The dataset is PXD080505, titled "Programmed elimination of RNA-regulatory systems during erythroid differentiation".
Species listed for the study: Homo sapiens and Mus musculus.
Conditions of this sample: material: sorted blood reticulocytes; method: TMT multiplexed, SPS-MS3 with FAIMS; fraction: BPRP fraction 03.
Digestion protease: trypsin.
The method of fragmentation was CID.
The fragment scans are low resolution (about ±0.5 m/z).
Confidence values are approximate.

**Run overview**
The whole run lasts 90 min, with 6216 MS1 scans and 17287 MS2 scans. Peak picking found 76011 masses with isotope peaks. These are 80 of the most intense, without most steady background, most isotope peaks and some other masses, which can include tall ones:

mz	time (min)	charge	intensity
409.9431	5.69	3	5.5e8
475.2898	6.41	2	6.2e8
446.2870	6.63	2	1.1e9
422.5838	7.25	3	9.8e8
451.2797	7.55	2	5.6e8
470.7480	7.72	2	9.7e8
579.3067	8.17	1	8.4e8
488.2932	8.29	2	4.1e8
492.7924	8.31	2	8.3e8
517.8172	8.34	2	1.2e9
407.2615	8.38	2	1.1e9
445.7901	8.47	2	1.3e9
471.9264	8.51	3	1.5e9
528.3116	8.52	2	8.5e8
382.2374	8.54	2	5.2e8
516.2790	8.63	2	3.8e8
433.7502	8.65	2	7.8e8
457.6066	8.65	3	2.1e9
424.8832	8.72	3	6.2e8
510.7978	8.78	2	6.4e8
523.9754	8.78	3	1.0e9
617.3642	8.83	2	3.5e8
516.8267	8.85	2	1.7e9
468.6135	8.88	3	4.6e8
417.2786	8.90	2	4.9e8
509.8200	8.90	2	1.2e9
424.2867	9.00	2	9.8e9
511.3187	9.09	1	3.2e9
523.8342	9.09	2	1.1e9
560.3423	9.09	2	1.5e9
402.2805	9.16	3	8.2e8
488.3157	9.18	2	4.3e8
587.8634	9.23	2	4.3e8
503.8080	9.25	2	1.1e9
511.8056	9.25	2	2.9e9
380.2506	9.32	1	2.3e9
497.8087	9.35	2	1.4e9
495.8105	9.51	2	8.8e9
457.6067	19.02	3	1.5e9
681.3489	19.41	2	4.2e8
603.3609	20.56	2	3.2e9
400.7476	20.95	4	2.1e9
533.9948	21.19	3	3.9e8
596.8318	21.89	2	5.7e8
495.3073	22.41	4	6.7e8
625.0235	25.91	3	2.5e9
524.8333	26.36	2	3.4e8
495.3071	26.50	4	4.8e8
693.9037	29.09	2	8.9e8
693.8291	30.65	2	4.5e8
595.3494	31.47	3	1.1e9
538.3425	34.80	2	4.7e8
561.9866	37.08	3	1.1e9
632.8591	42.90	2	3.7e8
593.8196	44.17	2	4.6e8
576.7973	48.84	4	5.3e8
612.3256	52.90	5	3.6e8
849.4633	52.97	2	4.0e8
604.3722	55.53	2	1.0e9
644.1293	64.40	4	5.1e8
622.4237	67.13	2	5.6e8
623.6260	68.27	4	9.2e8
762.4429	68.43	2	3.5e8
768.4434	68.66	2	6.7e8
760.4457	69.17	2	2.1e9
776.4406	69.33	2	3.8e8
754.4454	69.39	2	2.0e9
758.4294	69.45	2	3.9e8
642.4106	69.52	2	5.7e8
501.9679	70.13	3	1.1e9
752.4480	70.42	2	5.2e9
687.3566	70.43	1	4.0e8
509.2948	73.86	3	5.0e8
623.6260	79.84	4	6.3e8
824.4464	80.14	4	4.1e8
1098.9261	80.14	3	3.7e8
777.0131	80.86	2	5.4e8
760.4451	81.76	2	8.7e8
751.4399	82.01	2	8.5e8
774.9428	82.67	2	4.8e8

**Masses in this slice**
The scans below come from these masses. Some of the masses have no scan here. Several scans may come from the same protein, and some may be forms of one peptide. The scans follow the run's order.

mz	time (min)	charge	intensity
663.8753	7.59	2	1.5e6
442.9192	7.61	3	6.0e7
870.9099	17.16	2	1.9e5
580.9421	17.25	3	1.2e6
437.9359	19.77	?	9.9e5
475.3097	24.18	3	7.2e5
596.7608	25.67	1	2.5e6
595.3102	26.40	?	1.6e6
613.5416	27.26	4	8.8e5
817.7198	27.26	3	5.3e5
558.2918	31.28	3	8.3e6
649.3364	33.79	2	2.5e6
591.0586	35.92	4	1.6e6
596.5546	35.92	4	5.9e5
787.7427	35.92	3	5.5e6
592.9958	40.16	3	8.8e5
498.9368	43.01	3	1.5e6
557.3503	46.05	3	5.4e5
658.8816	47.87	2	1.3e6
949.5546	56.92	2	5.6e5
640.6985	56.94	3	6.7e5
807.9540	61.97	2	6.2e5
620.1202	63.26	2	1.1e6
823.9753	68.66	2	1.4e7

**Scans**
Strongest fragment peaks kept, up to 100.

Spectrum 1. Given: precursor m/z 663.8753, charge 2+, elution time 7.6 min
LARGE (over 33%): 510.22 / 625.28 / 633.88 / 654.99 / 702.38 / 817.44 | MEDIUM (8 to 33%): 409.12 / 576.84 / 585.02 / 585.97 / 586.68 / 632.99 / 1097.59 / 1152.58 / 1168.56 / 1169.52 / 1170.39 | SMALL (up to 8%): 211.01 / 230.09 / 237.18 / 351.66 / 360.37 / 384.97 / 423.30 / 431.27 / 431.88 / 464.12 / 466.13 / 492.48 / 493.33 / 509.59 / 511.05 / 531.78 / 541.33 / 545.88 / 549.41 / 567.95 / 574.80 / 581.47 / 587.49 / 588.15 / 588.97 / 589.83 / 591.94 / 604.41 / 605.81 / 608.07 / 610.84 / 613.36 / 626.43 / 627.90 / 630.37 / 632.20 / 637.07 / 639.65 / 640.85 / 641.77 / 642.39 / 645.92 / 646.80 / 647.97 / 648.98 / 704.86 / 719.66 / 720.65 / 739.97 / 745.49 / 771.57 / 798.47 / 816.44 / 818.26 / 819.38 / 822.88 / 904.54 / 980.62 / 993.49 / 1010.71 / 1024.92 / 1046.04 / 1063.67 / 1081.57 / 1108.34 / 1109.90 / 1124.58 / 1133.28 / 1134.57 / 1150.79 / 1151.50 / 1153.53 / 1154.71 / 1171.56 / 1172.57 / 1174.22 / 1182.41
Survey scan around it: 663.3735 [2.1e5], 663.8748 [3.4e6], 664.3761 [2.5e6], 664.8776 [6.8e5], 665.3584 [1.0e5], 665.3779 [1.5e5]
Hits:
- [TMT6plex]-K[TMT6plex]DDYTAR	firm
Protein: Glutathione synthetase (Gss, P51855)
Annotated peaks:
510.22	y4
817.44	b3
625.28	y5
654.99	precursor-H2O²⁺
702.38	b2
1152.58	b6
576.84	b6²⁺
818.26	b3 isotope
511.05	y4 isotope
1124.58	a6
1081.57	b5
1153.53	b6 isotope
626.43	y5 isotope
1063.67	b5-H2O

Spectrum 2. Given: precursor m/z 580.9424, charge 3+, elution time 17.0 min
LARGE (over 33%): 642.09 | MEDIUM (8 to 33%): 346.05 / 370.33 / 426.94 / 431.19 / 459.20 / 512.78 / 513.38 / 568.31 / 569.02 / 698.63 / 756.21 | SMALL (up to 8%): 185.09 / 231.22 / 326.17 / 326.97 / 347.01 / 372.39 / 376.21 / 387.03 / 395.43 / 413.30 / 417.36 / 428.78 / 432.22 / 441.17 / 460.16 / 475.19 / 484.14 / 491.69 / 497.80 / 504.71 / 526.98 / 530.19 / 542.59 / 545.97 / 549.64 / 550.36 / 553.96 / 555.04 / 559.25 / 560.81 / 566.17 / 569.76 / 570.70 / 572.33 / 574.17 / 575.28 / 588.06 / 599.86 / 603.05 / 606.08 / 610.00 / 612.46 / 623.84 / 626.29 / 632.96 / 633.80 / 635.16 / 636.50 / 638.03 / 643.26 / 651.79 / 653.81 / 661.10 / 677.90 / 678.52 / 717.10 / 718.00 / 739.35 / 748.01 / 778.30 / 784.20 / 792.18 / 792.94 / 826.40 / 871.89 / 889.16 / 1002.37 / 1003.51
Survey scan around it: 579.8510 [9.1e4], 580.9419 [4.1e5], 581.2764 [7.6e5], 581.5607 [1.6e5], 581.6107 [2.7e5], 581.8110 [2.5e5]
Hits:
- DDDIEEGDLPEHK[TMT6plex]	firm
Protein: LRP chaperone MESD (Mesd, Q9ERE7)
Annotated peaks:
642.09	y9²⁺
756.21	y11²⁺ or b7-H2O
346.05	b3
698.63	y10²⁺
370.33	y4²⁺
513.38	y2
512.78	y7²⁺
426.94	y5²⁺
568.31	y8-H2O²⁺
459.20	b4
431.19	a4
717.10	b6
460.16	b4 isotope
739.35	y4
550.36	b10²⁺
718.00	b6 isotope
441.17	b4-H2O
231.22	b2
588.06	b5

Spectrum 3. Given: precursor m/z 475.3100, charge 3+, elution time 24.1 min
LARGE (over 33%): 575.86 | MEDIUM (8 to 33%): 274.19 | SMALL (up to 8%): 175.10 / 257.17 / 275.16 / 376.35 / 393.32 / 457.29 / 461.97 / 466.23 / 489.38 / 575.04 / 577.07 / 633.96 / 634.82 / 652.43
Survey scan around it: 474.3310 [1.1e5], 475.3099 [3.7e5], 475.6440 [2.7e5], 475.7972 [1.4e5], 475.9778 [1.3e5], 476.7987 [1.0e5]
Hits:
- [TMT6plex]-K[TMT6plex]VVHLDVR	firm
Protein: Apoptosis-inducing factor 1, mitochondrial (Aifm1, Q9Z0X1)
Annotated peaks:
575.86	b6²⁺
274.19	y2
461.97	b4²⁺

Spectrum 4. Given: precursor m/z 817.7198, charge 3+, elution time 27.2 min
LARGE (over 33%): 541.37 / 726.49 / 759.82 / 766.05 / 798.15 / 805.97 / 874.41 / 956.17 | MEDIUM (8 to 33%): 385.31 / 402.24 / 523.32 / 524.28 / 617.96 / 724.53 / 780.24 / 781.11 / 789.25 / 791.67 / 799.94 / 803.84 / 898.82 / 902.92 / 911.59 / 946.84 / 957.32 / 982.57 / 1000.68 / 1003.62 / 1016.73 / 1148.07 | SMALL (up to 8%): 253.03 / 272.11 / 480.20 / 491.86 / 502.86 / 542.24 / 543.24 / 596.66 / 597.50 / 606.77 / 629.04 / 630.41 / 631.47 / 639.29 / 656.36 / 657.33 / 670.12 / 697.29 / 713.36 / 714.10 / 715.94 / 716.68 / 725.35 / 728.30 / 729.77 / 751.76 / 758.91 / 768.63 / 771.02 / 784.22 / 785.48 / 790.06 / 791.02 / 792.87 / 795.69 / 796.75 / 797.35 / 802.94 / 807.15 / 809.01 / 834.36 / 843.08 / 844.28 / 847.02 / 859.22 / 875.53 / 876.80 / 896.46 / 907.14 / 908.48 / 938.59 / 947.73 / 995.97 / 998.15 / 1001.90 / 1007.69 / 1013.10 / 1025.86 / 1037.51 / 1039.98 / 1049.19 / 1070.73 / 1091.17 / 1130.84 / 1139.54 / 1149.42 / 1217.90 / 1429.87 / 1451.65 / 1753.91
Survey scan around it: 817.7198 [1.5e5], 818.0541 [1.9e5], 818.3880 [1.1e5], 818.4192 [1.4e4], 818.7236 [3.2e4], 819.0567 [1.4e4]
Hits:
- [TMT6plex]-GDVEEDETIPDSEQDIRPR plus a sodium ion in place of a proton (+21.982 Da), site not determined	good
Protein: Transportin-1 (Tnpo1, Q8BFY9)
Annotated peaks:
956.17	b15²⁺
726.49	b11²⁺
874.41	b6
541.37	y4
789.25	y13²⁺
1000.68	y8
911.59	y15²⁺
1003.62	b7
385.31	b2-NH3
946.84	b15-H2O²⁺
617.96	y10²⁺
402.24	b2
898.82	b14²⁺
523.32	y4-H2O
982.57	y8-H2O
1016.73	y17-H2O²⁺
875.53	b6 isotope
272.11	y2
630.41	b4
1451.65	b11
847.02	y14²⁺
542.24	y4 isotope
656.36	y5

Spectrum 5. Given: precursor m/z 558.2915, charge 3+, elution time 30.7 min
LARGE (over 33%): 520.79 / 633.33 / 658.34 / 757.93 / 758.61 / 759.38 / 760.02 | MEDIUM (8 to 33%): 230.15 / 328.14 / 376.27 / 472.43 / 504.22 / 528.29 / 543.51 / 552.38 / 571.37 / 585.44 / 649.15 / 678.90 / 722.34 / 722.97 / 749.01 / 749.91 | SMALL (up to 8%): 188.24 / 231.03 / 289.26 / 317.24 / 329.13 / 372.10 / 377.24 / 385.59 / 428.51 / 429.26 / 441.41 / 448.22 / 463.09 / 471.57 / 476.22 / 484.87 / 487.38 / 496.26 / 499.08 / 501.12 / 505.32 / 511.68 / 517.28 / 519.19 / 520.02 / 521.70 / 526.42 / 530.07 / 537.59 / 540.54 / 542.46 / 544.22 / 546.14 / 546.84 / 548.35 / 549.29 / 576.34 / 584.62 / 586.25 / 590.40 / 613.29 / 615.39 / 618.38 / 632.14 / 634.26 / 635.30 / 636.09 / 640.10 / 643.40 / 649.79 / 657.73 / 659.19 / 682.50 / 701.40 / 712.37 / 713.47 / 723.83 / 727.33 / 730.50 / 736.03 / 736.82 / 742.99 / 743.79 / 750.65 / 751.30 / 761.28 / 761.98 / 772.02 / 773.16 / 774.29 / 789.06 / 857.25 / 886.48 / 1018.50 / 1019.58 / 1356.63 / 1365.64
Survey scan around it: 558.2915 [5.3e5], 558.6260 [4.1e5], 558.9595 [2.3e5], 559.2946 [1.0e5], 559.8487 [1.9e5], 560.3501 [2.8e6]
Hits:
- [TMT6plex]-SMGLPTSDEQK[TMT6plex] + a sodium ion in place of a proton (+21.982 Da) (site open)	good
Protein: Nuclear migration protein nudC (Nudc, O35685)
Annotated peaks:
520.79	b8²⁺
633.33	y3
552.38	precursor-H2O³⁺
585.44	b9²⁺
504.22	y2
678.90	y10²⁺
528.29	y7²⁺
649.15	b10²⁺
376.27	y1
618.38	b4
613.29	y9²⁺
429.26	y5²⁺
511.68	b8-H2O²⁺
634.26	y3 isotope
448.22	b2
615.39	y3-H2O
377.24	y1 isotope

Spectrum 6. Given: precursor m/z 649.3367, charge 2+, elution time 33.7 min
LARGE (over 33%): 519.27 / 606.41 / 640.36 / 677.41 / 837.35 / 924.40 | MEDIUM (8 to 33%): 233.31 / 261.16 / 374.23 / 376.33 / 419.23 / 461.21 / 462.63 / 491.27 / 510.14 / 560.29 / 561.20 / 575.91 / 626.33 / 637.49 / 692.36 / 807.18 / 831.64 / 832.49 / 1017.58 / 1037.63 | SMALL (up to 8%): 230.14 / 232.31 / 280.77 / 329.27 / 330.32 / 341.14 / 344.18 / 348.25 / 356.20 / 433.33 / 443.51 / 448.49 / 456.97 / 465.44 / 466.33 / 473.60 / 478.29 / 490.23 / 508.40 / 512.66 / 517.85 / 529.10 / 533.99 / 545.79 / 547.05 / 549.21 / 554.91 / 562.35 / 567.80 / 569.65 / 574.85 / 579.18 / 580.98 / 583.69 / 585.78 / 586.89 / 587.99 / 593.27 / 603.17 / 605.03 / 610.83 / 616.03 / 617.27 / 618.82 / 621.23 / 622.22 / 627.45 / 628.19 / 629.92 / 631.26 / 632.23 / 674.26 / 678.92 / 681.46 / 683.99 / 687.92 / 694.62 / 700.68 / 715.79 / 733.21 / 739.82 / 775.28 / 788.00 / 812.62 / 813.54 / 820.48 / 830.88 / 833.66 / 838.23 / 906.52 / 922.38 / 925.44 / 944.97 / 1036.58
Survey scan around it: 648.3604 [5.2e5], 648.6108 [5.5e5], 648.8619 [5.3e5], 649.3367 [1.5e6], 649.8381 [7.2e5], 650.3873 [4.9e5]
Hits:
- FILSC[Carbamidomethyl]ADDK[TMT6plex]	firm
Protein: Platelet-activating factor acetylhydrolase IB subunit beta (Pafah1b1, P63005)
Annotated peaks:
519.27	y7²⁺
924.40	y6
837.35	y5
606.41	y3
677.41	y4
640.36	precursor-H2O²⁺
1037.63	y7
261.16	b2
491.27	y2
376.33	y1
374.23	b3
461.21	b4
419.23	y5²⁺
692.36	b6
462.63	y6²⁺
575.91	y8²⁺
922.38	b8
674.26	b6-H2O
621.23	b5
622.22	b5 isotope
356.20	b3-H2O
925.44	y6 isotope
838.23	y5 isotope

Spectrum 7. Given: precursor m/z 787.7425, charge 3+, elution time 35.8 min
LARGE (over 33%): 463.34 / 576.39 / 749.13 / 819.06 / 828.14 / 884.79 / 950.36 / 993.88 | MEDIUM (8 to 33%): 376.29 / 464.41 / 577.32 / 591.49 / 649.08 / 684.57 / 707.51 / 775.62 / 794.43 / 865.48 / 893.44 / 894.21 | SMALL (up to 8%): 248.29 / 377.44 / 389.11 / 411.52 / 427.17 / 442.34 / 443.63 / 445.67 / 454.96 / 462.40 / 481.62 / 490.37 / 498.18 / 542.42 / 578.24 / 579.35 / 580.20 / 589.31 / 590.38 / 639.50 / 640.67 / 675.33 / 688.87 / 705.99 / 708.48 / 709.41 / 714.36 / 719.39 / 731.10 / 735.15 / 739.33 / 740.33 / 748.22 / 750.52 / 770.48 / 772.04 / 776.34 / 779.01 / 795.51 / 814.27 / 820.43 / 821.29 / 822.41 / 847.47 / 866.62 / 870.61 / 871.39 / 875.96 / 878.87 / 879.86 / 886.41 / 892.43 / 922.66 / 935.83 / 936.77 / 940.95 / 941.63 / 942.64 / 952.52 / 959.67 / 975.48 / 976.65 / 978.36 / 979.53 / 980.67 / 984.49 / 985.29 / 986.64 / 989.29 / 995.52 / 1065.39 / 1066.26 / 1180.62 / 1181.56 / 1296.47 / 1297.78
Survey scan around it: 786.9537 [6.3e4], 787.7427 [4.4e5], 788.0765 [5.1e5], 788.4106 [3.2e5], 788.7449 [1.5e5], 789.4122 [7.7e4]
Hits:
- [TMT6plex]-LVHQNSASDDAEASMISK[TMT6plex]	firm
Protein: Cullin-1 (Cul1, Q9WTX6)
Annotated peaks:
950.36	b16²⁺
463.34	y2
576.39	y3
749.13	b12²⁺
828.14	y14²⁺ or b14²⁺
993.88	b17²⁺
819.06	b14-H2O²⁺ or y14-H2O²⁺
684.57	b11²⁺
649.08	b10²⁺
707.51	y4 or b4
794.43	y5
865.48	y6
376.29	y1
893.44	b15²⁺
577.32	y3 isotope
591.49	b9²⁺
775.62	b13-H2O²⁺
464.41	y2 isotope
795.51	y5 isotope
984.49	b17-H2O²⁺
866.62	y6 isotope
377.44	y1 isotope
579.35	b3
675.33	b11-H2O²⁺
1181.56	b9
979.53	b7
442.34	b2
580.20	b3 isotope
980.67	b7 isotope

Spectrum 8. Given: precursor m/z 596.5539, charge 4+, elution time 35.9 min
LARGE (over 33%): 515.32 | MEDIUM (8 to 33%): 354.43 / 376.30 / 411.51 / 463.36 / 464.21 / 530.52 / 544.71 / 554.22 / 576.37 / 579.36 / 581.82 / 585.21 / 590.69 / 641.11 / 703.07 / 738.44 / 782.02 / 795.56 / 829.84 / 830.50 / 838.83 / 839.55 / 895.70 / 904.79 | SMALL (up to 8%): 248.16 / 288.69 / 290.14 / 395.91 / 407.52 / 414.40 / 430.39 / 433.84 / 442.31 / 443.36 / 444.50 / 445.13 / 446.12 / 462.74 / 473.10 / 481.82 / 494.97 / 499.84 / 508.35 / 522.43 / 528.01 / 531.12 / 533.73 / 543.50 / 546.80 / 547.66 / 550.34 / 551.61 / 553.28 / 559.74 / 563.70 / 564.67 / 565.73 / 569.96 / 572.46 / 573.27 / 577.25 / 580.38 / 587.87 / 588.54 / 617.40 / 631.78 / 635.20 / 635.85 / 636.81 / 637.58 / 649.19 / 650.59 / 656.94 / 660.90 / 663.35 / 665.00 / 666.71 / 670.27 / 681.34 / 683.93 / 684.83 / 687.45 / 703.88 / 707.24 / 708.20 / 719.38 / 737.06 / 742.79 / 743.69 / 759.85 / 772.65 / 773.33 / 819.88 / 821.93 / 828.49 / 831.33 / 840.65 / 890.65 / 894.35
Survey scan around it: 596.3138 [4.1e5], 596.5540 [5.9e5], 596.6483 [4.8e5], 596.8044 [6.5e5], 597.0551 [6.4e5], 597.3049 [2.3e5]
Against scan 7, this peptide measures about 21.98 Da heavier. Recurring here: scan 7's b2, b3, y1, y2 and y3. Shifted by that mass, divided by the ion's charge: scan 7's b15²⁺ to 904.79.
Hits:
- [TMT6plex]-LVHQNSASDDAEASMISK[TMT6plex] with a sodium ion in place of a proton (+21.982 Da) (unlocalised)	good
Protein: Cullin-1 (Cul1, Q9WTX6)
Annotated peaks:
463.36	y2
576.37	y3
904.79	b15²⁺
579.36	b3
838.83	y14²⁺ or b14²⁺
782.02	y13²⁺
738.44	y12²⁺
895.70	b15-H2O²⁺
829.84	b14-H2O²⁺ or y14-H2O²⁺
703.07	y11²⁺
411.51	b5²⁺
354.43	b4²⁺ or y4²⁺
795.56	b13²⁺
376.30	y1
580.38	b3 isotope
442.31	b2
443.36	b2 isotope
577.25	y3 isotope

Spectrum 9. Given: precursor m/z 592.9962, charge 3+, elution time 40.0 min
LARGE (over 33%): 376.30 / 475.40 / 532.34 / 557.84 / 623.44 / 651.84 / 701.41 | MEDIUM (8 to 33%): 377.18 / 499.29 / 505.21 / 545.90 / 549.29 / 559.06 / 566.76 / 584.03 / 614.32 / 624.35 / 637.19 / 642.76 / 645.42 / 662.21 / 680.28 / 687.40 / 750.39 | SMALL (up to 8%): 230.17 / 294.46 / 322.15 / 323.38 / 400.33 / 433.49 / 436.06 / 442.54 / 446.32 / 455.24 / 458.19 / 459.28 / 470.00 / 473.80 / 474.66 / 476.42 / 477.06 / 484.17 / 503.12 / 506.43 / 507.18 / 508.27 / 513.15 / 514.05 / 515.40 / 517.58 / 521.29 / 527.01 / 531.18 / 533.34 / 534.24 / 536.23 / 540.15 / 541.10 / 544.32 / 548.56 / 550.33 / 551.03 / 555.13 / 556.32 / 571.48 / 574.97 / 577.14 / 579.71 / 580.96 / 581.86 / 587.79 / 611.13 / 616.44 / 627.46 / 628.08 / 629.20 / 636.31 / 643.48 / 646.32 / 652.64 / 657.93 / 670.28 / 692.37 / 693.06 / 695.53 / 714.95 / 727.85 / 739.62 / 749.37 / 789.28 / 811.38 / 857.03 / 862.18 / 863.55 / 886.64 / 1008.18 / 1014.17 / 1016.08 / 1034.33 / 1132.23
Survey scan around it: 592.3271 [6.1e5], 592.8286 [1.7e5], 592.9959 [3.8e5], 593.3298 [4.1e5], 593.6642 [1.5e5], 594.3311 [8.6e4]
Hits:
- TQNPM[Oxidation]VTGTSVLGVK[TMT6plex]	firm
Protein: Proteasome subunit beta type-4 (Psmb4, P99026)
Annotated peaks:
532.34	y3
376.30	y1
701.41	b14²⁺
623.44	b12²⁺
557.84	b11-H2O²⁺
651.84	b13²⁺
475.40	y2
645.42	y4
614.32	b12-H2O²⁺
687.40	b6
566.76	b11²⁺
642.76	b13-H2O²⁺
545.90	y9²⁺
377.18	y1 isotope
533.34	y3 isotope
670.28	b6-NH3
230.17	b2
476.42	y2 isotope
627.46	y4-H2O
515.40	y3-NH3
646.32	y4 isotope

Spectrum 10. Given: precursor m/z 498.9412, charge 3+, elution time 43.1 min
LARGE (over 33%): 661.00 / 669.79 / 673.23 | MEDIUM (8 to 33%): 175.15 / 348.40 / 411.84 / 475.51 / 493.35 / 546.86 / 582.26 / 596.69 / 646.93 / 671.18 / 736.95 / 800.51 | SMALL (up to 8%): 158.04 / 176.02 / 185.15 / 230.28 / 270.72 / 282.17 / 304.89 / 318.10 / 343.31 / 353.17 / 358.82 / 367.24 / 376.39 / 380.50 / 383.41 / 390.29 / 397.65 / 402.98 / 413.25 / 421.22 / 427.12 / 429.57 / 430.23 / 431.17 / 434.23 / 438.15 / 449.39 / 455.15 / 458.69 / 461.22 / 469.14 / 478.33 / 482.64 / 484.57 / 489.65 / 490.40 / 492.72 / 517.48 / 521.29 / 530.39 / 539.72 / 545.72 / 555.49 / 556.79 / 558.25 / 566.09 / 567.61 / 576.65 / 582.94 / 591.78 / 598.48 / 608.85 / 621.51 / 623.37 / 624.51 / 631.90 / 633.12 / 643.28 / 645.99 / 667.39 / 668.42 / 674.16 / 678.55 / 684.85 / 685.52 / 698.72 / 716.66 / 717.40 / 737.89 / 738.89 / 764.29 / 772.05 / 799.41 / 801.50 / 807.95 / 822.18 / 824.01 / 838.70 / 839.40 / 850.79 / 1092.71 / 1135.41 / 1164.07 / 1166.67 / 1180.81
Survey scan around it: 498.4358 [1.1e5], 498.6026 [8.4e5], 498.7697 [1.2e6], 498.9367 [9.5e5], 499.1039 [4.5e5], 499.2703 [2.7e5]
Hits:
- [TMT6plex]-LSQLEGVNVER with a sodium ion in place of a proton (+21.982 Da) (unlocalised)	good
Protein: Vacuolar protein sorting-associated protein 35 (Vps35, Q9EQH3)
Annotated peaks:
661.00	b10²⁺
673.23	y6
411.84	b5²⁺
175.15	y1
671.18	b4
546.86	b8²⁺
596.69	b9²⁺
558.25	b3
489.65	b7²⁺
343.31	b1
469.14	y8²⁺
576.65	y10²⁺
430.23	b2
530.39	a3
674.16	y6 isotope

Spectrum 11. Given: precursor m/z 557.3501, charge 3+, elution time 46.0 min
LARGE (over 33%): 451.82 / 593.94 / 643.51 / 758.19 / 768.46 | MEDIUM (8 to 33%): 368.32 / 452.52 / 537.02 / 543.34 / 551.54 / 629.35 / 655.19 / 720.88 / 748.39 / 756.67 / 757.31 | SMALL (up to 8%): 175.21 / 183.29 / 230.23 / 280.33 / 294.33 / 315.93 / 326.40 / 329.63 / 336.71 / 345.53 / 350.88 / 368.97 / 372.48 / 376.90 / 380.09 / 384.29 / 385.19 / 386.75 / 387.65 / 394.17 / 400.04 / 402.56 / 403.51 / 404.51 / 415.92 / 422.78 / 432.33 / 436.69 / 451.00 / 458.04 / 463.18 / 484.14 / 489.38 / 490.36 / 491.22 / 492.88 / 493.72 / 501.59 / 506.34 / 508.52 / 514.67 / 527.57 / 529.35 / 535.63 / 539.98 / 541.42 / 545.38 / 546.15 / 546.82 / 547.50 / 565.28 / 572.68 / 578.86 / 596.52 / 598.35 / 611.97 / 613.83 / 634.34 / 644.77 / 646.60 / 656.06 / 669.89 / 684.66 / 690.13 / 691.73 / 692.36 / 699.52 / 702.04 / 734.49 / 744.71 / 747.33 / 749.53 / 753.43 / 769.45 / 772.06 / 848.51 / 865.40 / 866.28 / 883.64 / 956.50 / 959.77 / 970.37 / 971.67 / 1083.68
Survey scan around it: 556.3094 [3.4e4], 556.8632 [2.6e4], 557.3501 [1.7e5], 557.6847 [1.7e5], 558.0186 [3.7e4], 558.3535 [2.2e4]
Hits:
- [TMT6plex]-K[TMT6plex]ISDLGGGVPLR	firm
Protein: [Pyruvate dehydrogenase (acetyl-transferring)] kinase isozyme 3, mitochondrial (Pdk3, Q922H2)
Annotated peaks:
451.82	b4²⁺
768.46	y8
593.94	b8²⁺
643.51	b9²⁺
748.39	b11²⁺
655.19	y7
551.54	precursor-H2O³⁺
368.32	y3-NH3
537.02	b6²⁺
598.35	y6
175.21	y1
541.42	y5
970.37	y10
656.06	y7 isotope

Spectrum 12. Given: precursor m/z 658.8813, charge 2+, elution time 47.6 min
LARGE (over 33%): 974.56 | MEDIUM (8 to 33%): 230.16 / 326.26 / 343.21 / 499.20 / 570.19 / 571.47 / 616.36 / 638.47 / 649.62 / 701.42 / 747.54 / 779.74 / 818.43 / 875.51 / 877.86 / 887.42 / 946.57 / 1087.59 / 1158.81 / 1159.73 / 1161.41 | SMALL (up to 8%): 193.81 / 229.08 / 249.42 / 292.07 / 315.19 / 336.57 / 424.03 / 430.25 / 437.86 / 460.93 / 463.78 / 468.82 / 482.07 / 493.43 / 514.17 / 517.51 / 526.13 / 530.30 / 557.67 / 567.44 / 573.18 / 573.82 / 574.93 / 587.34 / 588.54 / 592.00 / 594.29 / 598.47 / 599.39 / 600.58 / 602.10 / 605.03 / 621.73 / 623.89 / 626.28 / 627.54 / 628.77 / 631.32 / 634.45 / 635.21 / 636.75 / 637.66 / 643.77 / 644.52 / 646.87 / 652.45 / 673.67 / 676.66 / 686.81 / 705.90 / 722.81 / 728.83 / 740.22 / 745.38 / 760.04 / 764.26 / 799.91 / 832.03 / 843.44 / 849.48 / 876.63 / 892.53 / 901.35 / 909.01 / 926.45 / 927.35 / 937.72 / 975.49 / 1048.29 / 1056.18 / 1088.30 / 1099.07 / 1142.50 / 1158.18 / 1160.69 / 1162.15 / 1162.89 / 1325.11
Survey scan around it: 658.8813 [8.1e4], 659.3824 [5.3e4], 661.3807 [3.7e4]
Hits:
- [TMT6plex]-LSSVMAGVPAR	firm
Protein: WD repeat-containing protein 62 (Wdr62, Q3U3T8)
Annotated peaks:
974.56	y10 or b8
343.21	y3 or b1
875.51	b7
326.26	y3-NH3
747.54	b5
499.20	y5 or b3-H2O
946.57	a8
701.42	y7
818.43	b6
887.42	y9
616.36	b4
649.62	precursor-H2O²⁺
570.19	y6
1142.50	b10
315.19	a1
229.08	y2-NH3
430.25	b2
598.47	b4-H2O
599.39	b4-H2O isotope
876.63	b7 isotope

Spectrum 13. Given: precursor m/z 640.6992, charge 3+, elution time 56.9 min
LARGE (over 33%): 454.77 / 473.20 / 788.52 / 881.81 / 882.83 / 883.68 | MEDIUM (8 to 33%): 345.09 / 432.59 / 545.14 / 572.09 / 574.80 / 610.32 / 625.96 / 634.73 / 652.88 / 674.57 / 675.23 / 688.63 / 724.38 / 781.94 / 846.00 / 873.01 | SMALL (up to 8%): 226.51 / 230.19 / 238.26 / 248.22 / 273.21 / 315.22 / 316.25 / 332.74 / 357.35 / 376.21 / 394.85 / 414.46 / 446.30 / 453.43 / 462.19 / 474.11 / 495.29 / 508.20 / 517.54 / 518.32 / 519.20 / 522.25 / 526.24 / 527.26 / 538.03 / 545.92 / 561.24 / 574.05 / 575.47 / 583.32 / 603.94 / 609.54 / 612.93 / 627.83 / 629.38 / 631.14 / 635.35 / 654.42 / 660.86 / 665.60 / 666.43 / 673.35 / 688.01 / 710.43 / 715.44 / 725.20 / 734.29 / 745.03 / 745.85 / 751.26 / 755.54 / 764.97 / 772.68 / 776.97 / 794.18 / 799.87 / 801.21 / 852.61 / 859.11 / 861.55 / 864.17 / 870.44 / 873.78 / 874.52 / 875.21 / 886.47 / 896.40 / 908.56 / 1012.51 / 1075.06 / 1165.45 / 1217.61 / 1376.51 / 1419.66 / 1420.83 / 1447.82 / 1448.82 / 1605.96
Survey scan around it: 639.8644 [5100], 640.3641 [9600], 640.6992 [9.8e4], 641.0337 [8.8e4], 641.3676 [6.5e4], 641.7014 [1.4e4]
Hits: no reliable match

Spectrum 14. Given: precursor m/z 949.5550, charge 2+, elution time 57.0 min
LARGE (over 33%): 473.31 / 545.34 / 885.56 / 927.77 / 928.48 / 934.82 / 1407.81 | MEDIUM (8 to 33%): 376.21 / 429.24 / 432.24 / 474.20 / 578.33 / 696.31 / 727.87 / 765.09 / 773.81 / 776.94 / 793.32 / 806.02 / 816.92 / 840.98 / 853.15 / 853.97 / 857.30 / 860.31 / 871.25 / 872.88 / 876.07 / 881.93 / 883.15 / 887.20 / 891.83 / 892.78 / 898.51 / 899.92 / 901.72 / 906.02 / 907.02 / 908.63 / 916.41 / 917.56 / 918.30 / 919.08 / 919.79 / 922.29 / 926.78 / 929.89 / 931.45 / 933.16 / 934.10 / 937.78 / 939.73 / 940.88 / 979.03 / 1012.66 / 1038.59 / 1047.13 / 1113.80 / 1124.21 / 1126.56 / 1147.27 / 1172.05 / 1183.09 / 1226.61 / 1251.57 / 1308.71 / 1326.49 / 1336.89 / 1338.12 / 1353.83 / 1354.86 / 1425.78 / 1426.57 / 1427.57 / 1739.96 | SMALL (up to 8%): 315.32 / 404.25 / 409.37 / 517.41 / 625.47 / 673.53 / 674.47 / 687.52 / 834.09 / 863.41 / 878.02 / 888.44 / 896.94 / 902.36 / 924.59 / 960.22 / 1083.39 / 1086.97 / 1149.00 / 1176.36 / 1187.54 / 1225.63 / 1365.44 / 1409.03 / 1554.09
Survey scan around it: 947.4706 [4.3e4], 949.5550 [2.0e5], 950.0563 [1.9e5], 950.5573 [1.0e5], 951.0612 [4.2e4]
Hits:
- [TMT6plex]-DSLPLQENVTVPK[TMT6plex]	firm
Protein: Kinesin-like protein KIF2C (Kif2c, Q922S8)
Annotated peaks:
473.31	y2
1407.81	b11-H2O
545.34	b3
1353.83	y10
1425.78	b11
1126.56	b8
1012.66	b7
1308.71	b10-H2O
376.21	y1
474.20	y2 isotope
1354.86	y10 isotope
432.24	b2
517.41	a3
1225.63	b9
1554.09	y12
404.25	a2
673.53	y4

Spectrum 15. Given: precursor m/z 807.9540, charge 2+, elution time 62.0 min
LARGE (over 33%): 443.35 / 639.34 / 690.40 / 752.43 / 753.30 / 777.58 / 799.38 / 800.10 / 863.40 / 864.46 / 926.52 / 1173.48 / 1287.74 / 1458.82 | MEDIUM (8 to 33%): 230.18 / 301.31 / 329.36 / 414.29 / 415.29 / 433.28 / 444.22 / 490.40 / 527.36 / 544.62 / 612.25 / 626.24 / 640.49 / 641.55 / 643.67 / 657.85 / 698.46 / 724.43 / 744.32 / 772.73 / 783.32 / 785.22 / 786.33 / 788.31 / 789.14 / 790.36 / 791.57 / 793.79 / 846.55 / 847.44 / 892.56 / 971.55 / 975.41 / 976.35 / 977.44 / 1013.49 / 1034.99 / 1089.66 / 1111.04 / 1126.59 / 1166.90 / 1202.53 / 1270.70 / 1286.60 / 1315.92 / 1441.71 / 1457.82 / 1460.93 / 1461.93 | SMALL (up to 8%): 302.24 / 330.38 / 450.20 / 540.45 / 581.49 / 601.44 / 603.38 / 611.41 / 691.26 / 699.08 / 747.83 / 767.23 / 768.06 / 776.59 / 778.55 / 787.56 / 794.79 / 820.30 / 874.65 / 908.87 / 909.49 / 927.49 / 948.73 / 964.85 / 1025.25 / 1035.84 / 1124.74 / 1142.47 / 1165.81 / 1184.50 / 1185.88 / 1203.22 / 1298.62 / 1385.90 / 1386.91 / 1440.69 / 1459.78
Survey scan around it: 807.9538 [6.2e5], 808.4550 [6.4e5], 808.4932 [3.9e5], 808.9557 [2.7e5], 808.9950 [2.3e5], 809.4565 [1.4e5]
Hits:
- [TMT6plex]-VNPVLGPQMFQR	firm
Protein: Importin-11 (Ipo11, Q8K2V6)
Annotated peaks:
863.40	y7
799.38	precursor-H2O²⁺
443.35	b2
752.43	b5
639.34	b4
791.57	b6-H2O
329.36	b1
976.35	y8
301.31	a1
415.29	a2
444.22	b2 isotope
724.43	a5
1286.60	y11
433.28	y3-NH3
611.41	a4
540.45	b3
1165.81	b9
450.20	y3
581.49	y4
1440.69	b11

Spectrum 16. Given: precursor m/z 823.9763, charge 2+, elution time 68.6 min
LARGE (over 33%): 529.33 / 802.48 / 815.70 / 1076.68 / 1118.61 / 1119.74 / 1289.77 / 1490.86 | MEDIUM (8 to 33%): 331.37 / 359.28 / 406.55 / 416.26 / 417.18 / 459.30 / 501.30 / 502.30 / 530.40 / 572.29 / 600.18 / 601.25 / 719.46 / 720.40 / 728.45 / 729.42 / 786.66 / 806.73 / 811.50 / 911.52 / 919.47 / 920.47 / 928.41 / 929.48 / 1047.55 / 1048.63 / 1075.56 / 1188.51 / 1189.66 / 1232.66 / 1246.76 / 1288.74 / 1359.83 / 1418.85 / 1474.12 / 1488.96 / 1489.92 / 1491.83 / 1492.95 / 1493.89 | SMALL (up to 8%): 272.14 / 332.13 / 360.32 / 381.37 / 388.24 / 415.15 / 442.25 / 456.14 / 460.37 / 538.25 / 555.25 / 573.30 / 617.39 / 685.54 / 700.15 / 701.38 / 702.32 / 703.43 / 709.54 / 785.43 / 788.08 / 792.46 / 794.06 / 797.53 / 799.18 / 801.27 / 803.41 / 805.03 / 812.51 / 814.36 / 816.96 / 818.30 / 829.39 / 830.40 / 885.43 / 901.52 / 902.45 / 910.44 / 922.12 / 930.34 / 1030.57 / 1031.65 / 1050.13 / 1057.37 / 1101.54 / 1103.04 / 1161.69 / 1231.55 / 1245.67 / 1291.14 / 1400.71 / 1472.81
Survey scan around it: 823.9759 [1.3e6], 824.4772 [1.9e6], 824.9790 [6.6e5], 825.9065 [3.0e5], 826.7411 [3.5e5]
Hits:
- [TMT6plex]-EGIAQTVFLGLNR	firm
Protein: Glutathione synthetase (Gss, P51855)
Annotated peaks:
529.33	b3
1118.61	y10
416.26	b2
501.30	a3
728.45	b5
359.28	b1
530.40	b3 isotope
1075.56	b8
928.41	b7
719.46	y6
572.29	y5
459.30	y4
811.50	b6-H2O
919.47	y8
911.52	b7-NH3
1047.55	y9
417.18	b2 isotope
1288.74	y12
442.25	y4-NH3
1030.57	y9-NH3
910.44	b7-H2O
829.39	b6
272.14	y2-NH3
555.25	y5-NH3
1472.81	b12
702.32	y6-NH3
901.52	y8-H2O
1031.65	y9-NH3 isotope
1101.54	y10-NH3
573.30	y5 isotope
830.40	b6 isotope
1245.67	b10
388.24	a2

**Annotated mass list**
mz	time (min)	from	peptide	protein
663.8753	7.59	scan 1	[TMT6plex]-K[TMT6plex]DDYTAR	Gss
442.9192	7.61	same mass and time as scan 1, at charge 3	[TMT6plex]-K[TMT6plex]DDYTAR	Gss
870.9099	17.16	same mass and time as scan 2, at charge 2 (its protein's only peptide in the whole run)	DDDIEEGDLPEHK[TMT6plex]	Mesd (rests on one peptide)
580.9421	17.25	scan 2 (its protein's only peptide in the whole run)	DDDIEEGDLPEHK[TMT6plex]	Mesd (rests on one peptide)
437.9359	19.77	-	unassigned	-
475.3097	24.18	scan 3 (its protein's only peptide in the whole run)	[TMT6plex]-K[TMT6plex]VVHLDVR	Aifm1 (rests on one peptide)
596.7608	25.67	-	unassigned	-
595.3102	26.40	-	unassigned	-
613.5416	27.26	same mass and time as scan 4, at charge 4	[TMT6plex]-GDVEEDETIPDSEQDIRPR with a sodium ion in place of a proton (+21.982 Da); the site is not settled	Tnpo1
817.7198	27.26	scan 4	[TMT6plex]-GDVEEDETIPDSEQDIRPR + a sodium ion in place of a proton (+21.982 Da) (site open)	Tnpo1
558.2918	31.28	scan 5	[TMT6plex]-SMGLPTSDEQK[TMT6plex] with a sodium ion in place of a proton (+21.982 Da); the site is not settled	Nudc
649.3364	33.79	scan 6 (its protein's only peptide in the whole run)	FILSC[Carbamidomethyl]ADDK[TMT6plex]	Pafah1b1 (rests on one peptide)
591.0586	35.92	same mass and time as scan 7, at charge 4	[TMT6plex]-LVHQNSASDDAEASMISK[TMT6plex]	Cul1
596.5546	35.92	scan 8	[TMT6plex]-LVHQNSASDDAEASMISK[TMT6plex], carrying a sodium ion in place of a proton (+21.982 Da) at an undetermined site	Cul1
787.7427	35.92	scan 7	[TMT6plex]-LVHQNSASDDAEASMISK[TMT6plex]	Cul1
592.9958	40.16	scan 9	TQNPM[Oxidation]VTGTSVLGVK[TMT6plex]	Psmb4
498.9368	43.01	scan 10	[TMT6plex]-LSQLEGVNVER and a sodium ion in place of a proton (+21.982 Da), position not fixed by the fragments	Vps35
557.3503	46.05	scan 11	[TMT6plex]-K[TMT6plex]ISDLGGGVPLR	Pdk3
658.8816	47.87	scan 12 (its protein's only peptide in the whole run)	[TMT6plex]-LSSVMAGVPAR	Wdr62 (rests on one peptide)
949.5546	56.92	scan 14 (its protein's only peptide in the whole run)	[TMT6plex]-DSLPLQENVTVPK[TMT6plex]	Kif2c (rests on one peptide)
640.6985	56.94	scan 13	unassigned	-
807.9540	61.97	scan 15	[TMT6plex]-VNPVLGPQMFQR	Ipo11
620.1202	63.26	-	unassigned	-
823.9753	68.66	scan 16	[TMT6plex]-EGIAQTVFLGLNR	Gss

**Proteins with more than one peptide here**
- Scans 1 and 16: 2 peptides of Glutathione synthetase (Gss, P51855). These scans cover residues 96-102 and 113-125 of its 474 residues.